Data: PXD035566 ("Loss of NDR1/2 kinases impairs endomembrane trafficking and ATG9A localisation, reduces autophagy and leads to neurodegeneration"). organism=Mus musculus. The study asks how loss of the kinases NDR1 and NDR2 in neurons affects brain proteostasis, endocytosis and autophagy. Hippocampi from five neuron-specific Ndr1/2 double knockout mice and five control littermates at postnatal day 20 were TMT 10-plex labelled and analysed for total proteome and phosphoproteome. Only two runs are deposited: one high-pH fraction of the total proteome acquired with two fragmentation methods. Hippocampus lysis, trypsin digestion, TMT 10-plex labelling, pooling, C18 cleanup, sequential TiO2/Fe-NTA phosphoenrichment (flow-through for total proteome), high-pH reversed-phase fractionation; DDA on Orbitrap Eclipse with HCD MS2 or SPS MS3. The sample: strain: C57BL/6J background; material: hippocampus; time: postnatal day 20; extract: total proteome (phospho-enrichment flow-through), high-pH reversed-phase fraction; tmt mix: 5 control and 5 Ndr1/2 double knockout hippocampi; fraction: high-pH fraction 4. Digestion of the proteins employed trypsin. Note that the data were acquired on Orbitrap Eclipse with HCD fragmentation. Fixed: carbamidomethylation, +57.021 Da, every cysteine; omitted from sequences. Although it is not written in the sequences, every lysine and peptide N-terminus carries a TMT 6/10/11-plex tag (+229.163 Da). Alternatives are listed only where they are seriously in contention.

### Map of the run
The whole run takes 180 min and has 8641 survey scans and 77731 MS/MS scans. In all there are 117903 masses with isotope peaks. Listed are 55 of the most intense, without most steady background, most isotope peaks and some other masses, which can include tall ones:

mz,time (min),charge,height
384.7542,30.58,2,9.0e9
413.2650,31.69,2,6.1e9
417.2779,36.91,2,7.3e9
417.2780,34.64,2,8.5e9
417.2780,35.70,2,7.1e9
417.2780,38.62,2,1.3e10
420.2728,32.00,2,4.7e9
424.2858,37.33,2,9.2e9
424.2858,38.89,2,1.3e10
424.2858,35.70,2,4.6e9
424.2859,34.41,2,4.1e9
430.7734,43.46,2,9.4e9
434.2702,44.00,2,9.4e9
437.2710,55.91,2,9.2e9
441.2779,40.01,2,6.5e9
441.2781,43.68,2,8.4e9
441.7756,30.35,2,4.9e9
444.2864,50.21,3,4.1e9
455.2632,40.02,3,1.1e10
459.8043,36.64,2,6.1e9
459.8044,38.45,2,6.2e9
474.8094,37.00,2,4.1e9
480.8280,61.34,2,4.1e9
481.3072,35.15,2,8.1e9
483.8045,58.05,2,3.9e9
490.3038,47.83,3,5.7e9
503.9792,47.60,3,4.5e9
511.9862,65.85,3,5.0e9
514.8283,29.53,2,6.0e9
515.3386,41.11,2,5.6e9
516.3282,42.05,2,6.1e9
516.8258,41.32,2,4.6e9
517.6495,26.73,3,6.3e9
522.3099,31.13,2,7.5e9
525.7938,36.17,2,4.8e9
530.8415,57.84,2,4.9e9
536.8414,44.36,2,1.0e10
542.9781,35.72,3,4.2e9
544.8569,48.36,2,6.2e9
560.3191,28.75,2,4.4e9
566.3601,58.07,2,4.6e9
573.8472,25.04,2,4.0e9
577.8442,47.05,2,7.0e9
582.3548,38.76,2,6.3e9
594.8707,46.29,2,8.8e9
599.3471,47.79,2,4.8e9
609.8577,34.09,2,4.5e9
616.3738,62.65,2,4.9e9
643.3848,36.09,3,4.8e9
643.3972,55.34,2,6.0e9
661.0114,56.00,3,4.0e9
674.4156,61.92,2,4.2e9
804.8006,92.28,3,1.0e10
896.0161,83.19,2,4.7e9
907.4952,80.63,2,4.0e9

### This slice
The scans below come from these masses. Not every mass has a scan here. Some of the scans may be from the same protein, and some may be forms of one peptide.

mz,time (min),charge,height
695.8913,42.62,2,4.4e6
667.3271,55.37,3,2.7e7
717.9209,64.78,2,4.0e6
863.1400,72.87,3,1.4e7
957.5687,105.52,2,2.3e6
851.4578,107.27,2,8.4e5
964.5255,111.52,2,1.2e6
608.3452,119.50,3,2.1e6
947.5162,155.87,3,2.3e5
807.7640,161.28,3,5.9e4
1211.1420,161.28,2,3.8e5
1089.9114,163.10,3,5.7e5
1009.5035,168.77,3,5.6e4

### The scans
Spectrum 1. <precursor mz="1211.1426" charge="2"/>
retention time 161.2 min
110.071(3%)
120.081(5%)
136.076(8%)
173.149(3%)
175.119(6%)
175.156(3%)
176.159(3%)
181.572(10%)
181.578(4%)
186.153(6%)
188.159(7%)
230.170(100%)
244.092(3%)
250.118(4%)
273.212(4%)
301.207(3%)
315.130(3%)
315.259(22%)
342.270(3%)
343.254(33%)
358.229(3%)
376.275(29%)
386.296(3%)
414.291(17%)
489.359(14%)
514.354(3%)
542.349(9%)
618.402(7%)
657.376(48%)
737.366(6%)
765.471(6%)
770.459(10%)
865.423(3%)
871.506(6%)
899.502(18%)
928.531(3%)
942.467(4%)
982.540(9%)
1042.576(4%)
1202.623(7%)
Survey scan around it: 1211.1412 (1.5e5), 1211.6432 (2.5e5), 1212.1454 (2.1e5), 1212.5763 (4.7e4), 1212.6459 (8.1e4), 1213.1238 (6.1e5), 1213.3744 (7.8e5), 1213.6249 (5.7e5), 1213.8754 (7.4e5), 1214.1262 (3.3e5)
Possible sequences:
  IAQDLEM[Oxidation]YGINYFEIK | 0.99
Annotated peaks: 230.17 (intact tag) | 657.38 (b4) | 343.25 (b1) | 376.28 (y1) | 315.26 (a1) | 899.50 (b6) | 414.29 (b2) | 489.36 (y2) | 770.46 (b5) | 542.35 (b3) | 982.54 (b7-CH4SO) | 136.08 (immonium Y) | 1202.62 (precursor-NH3++) | 618.40 (y3) | 871.51 (a6) | 765.47 (y4) | 120.08 (immonium F) | 1042.58 (y6) | 244.09 (internal QD) | 514.35 (a3) | 315.13 (internal AQD) | 928.53 (y5) | 386.30 (a2)

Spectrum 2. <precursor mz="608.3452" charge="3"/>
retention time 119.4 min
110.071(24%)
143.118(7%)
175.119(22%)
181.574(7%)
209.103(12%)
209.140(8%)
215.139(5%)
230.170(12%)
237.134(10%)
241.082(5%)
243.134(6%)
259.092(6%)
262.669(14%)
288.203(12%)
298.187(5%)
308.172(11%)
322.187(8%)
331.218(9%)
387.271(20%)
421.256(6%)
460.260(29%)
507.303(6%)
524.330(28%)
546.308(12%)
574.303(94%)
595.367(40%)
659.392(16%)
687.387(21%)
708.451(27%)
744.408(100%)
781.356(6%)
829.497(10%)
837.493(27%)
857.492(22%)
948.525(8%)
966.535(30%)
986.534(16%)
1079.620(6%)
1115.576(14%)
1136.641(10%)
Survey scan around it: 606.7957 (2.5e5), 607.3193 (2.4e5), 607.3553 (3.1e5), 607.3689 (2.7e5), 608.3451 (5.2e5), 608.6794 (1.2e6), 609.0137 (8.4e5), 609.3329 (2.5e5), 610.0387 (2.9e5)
Possible sequences:
  TENLGLEELAHVLR | 0.99
Annotated peaks: 744.41 (b5) | 574.30 (b3) | 595.37 (y5) | 966.54 (y8) | 460.26 (b2) | 524.33 (y4) | 837.49 (y7) | 708.45 (y6) | 110.07 (immonium H) | 857.49 (b6) | 175.12 (y1) | 687.39 (b4) | 387.27 (y3) | 986.53 (b7) | 659.39 (a4) | 1115.58 (b8) | 262.67 (y4++) | 230.17 (intact tag) | 209.10 (internal AH) | 288.20 (y2) | 546.31 (a3) | 308.17 (internal AHV) | 1136.64 (y10) | 237.13 (internal HV) | 829.50 (a6) | 331.22 (b1) | 322.19 (internal LAH) | 209.14 (internal HV-CO) | 948.53 (y8-H2O) | 259.09 (internal EE) | 1079.62 (y9) | 507.30 (y4-NH3) | 421.26 (internal LAHV) | 243.13 (internal LE) | 215.14 (internal LE-CO) | 298.19 (y5++) | 241.08 (internal EE-H2O)

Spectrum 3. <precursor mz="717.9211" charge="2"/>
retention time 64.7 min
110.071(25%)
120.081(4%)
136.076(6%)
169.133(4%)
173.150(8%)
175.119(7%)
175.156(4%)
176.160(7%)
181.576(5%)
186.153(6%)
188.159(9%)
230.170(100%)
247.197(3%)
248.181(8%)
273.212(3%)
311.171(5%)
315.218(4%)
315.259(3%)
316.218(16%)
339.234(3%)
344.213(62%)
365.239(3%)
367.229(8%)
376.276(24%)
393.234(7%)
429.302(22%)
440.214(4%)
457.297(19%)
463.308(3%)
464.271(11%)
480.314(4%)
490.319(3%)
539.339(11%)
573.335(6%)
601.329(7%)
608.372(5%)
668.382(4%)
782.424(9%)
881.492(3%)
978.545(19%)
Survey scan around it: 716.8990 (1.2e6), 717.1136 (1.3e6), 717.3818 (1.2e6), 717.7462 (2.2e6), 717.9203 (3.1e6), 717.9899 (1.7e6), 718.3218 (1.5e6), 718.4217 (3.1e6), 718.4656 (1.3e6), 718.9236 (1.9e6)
Possible sequences:
  NIPVNEYK | 0.99
Annotated peaks: 230.17 (intact tag) | 344.21 (b1) | 376.28 (y1) | 429.30 (a2) | 457.30 (b2) | 978.55 (y6) | 316.22 (a1) | 539.34 (y2) | 782.42 (y4) | 136.08 (immonium Y) | 311.17 (internal PVN) | 440.21 (internal PVNE) | 668.38 (y3) | 881.49 (y5)

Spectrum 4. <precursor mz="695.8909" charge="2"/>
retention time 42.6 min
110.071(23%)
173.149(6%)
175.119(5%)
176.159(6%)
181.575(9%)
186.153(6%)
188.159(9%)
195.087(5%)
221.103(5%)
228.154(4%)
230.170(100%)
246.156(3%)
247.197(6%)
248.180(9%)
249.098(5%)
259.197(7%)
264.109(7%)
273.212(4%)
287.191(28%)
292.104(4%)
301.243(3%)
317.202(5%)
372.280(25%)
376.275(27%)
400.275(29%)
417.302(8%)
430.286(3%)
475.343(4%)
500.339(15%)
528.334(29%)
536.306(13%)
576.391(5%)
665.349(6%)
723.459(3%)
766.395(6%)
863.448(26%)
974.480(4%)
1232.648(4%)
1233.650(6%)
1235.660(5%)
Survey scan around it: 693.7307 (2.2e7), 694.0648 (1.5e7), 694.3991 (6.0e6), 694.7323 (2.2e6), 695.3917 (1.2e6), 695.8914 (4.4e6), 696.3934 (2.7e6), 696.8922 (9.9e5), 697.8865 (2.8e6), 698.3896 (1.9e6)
Possible sequences:
  GLQPTECK | 0.99
Annotated peaks: 230.17 (intact tag) | 400.28 (b2) | 528.33 (b3) | 287.19 (b1) | 376.28 (y1) | 863.45 (y5) | 372.28 (a2) | 500.34 (a3) | 536.31 (y2) | 259.20 (a1) | 766.40 (y4) | 665.35 (y3) | 974.48 (y6-NH3)

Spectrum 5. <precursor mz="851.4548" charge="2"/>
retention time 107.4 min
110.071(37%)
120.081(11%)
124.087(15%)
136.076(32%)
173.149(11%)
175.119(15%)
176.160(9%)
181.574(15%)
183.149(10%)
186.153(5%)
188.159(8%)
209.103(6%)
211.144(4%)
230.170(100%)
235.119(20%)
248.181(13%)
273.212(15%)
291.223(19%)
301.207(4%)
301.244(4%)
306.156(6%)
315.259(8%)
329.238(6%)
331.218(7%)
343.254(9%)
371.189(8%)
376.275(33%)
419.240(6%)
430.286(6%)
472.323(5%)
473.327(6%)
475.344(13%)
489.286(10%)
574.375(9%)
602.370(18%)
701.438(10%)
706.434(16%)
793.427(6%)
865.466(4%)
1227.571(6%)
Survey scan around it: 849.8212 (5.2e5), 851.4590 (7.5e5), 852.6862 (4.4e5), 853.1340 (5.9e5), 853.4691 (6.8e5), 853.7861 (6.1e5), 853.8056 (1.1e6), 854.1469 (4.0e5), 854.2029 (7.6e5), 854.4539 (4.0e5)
Possible sequences:
  LSSFESMTDVK | 0.90
Annotated peaks: 230.17 (intact tag) | 376.28 (y1) | 475.34 (y2) | 120.08 (immonium F) | 343.25 (b1) | 315.26 (a1) | 1227.57 (b9) | 793.43 (b5) | 430.29 (b2)

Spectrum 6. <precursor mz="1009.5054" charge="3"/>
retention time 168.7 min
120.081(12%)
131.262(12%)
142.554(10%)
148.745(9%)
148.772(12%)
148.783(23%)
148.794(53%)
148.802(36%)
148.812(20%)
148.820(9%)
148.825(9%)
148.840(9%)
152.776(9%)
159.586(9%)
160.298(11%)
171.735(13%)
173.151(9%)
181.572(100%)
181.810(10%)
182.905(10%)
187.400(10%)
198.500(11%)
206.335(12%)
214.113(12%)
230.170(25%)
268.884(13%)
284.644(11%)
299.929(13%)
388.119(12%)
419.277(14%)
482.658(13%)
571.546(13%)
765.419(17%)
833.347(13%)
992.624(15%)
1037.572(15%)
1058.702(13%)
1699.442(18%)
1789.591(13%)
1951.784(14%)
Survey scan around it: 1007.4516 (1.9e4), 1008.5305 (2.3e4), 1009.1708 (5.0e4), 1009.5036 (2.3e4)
Possible sequences: unassigned

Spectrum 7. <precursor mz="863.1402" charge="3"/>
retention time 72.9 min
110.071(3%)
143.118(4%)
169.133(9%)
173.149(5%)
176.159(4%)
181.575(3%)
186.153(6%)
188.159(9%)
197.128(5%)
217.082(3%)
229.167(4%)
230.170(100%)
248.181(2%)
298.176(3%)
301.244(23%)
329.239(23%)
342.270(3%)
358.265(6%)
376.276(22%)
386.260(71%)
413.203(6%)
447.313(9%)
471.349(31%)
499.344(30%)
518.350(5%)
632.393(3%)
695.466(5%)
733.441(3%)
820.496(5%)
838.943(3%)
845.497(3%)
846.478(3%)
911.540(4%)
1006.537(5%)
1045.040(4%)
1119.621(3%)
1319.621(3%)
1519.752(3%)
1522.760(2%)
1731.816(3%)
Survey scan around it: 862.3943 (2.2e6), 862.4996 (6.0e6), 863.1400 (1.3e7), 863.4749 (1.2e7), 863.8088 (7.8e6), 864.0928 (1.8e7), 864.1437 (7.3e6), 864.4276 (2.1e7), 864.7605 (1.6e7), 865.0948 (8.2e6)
Possible sequences:
  VGIPVTDENGTRLGESTNAAK | 0.99
Annotated peaks: 230.17 (intact tag) | 386.26 (b2) | 471.35 (a3) | 499.34 (b3) | 329.24 (b1) | 301.24 (a1) | 376.28 (y1) | 169.13 (internal PV-CO) | 447.31 (y2) | 358.27 (a2) | 413.20 (internal PVTD) | 518.35 (y3) | 1006.54 (y8) | 197.13 (internal PV) | 695.47 (b5) | 1045.04 (y18++) | 911.54 (b7) | 838.94 (y14++) | 632.39 (y4) | 298.18 (internal PVT) | 217.08 (internal TD) | 1119.62 (y9) | 733.44 (y5)

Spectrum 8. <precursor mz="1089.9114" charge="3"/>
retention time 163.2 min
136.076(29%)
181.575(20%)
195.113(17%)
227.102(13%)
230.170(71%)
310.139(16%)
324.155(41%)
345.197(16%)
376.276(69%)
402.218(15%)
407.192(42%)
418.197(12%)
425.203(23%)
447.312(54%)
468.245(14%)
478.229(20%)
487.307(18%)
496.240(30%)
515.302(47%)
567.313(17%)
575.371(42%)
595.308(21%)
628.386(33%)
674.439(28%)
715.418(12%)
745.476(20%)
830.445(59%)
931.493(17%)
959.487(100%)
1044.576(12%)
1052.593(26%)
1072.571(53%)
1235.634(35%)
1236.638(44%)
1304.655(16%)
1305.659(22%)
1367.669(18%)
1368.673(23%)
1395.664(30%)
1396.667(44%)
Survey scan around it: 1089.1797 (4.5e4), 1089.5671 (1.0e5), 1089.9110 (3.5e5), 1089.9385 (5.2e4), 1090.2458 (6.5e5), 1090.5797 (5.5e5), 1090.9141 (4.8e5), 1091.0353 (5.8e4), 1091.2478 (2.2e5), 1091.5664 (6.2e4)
Possible sequences:
  DGILSDEIYCPPETAVLLGSYAVQAK | 0.99
Annotated peaks: 959.49 (b7) | 230.17 (intact tag) | 376.28 (y1) | 830.45 (b6) | 447.31 (y2) | 1072.57 (b8) | 515.30 (b3) | 1236.64 (b9 isotope) | 1396.67 (b10 isotope) | 575.37 (y3) | 324.16 (internal PPE) | 1235.63 (b9) | 628.39 (b4) | 1395.66 (b10) | 496.24 (internal PPETA) | 136.08 (immonium Y) | 674.44 (y4) | 1052.59 (y8) | 1368.67 (a10 isotope) | 425.20 (internal PPET) | 595.31 (internal PPETAV) | 745.48 (y5) | 1367.67 (a10) | 487.31 (a3) | 195.11 (internal PP) | 931.49 (a7) | 345.20 (b1) | 402.22 (b2) | 227.10 (internal PE) | 715.42 (b5) | 1044.58 (a8)

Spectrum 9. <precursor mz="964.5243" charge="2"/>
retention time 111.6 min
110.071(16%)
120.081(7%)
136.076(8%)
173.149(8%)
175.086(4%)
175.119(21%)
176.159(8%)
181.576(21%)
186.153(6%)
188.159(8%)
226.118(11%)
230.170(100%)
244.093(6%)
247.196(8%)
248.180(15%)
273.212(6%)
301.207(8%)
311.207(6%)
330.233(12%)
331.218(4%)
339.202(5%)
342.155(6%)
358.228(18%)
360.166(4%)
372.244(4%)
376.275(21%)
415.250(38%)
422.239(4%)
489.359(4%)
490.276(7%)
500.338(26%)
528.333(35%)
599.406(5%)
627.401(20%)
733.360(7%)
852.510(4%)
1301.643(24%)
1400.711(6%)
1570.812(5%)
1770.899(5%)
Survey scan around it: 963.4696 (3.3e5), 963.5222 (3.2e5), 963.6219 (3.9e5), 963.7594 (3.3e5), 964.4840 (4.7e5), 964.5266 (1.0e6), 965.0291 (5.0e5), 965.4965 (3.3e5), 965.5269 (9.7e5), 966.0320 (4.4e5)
Possible sequences:
  QGIVPAGLTENELW[Oxidation]R | 0.75
  none of these | 0.25
Annotated peaks: 230.17 (intact tag) | 415.25 (b2) | 528.33 (b3) | 500.34 (a3) | 1301.64 (y11) | 175.12 (y1) | 627.40 (b4) | 358.23 (b1) | 330.23 (a1) | 226.12 (internal PAG) | 733.36 (y5) | 490.28 (y3) | 1400.71 (y12) | 244.09 (internal EN) | 1570.81 (y14) | 339.20 (internal PAGL) | 599.41 (a4) | 360.17 (y2-NH3) | 852.51 (b7)

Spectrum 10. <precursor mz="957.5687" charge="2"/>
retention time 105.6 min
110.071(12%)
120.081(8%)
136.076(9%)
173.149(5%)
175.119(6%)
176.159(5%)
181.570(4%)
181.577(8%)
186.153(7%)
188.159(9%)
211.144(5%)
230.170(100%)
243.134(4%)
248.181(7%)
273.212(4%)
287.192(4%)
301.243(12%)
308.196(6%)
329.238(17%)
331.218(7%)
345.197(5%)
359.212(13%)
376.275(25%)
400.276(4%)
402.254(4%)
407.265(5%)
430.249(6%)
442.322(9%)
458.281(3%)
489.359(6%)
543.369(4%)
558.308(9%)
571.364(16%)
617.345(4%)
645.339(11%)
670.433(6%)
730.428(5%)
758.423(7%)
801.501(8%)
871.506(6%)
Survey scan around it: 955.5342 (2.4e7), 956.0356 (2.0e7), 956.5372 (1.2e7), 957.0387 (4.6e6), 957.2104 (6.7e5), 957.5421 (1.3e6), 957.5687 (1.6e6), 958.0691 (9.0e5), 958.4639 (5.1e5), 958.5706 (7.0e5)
Possible sequences:
  EAQSILLEPSQLK | 0.99
Annotated peaks: 230.17 (intact tag) | 376.28 (y1) | 359.21 (b1) | 645.34 (b4) | 558.31 (b3) | 801.50 (y5) | 758.42 (b5) | 331.22 (a1) | 871.51 (b6) | 430.25 (b2) | 489.36 (y2) | 730.43 (a5) | 617.35 (a4) | 402.25 (a2)

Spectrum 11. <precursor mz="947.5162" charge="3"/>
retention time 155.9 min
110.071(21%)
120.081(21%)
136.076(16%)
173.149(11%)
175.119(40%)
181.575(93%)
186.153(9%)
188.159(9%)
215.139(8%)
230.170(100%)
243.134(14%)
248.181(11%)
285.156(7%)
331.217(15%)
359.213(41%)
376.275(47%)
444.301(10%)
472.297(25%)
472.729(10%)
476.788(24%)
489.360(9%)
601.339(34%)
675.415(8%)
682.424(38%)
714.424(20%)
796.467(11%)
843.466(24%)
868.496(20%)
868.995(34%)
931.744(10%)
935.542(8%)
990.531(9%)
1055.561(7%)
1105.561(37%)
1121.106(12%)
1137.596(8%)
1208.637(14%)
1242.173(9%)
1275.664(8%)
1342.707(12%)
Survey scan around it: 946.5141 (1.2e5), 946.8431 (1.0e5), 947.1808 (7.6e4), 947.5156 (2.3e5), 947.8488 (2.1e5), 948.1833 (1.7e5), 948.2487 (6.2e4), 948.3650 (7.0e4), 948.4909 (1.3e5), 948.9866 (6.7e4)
Possible sequences:
  ELELEFDLGNLLASDRNPPTVLR | 0.99
Annotated peaks: 230.17 (intact tag) | 359.21 (b1) | 175.12 (y1) | 682.42 (y6) | 1105.56 (b7) | 869.00 (y16++ isotope) | 601.34 (b3) | 472.30 (b2) | 476.79 (y8++) | 843.47 (b5) | 120.08 (immonium F) | 714.42 (b4) | 868.50 (y16++) | 331.22 (a1) | 1208.64 (y11-NH3) | 243.13 (internal LE) | 796.47 (y7) | 444.30 (a2) | 990.53 (b6) | 935.54 (y8-NH3) | 1137.60 (y10-NH3) | 1275.66 (b9) | 215.14 (internal LE-CO) | 285.16 (internal LGN)

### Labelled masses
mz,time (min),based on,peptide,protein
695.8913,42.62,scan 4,GLQPTECK,Lyst
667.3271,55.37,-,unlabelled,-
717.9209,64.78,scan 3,NIPVNEYK,Lyst
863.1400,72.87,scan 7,VGIPVTDENGTRLGESTNAAK,Sfxn1
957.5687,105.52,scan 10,EAQSILLEPSQLK,Lyst
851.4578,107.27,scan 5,LSSFESMTDVK,Lyst
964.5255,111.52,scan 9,QGIVPAGLTENELW[Oxidation]R (uncertain),"Sfxn1, if the peptide is right"
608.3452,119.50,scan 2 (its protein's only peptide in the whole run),TENLGLEELAHVLR,Rpusd3 (rests on one peptide)
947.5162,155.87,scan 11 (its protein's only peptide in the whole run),ELELEFDLGNLLASDRNPPTVLR,Rrs1 (rests on one peptide)
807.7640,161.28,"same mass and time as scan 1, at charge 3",IAQDLEM[Oxidation]YGINYFEIK,Ezr
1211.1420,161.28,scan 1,IAQDLEM[Oxidation]YGINYFEIK,Ezr
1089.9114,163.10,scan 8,DGILSDEIYCPPETAVLLGSYAVQAK,Ezr
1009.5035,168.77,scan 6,unlabelled,-

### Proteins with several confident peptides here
- Scans 1 and 8: 2 peptides of Ezrin (Ezr, P26040). These scans cover residues 108-133 and 194-209 of its 586 residues.
- Scans 3, 4, 5 and 10: 4 peptides of Lysosomal-trafficking regulator (Lyst, P97412). These scans cover residues 1773-1793, 2477-2484 and 3268-3278 of its 3788 residues.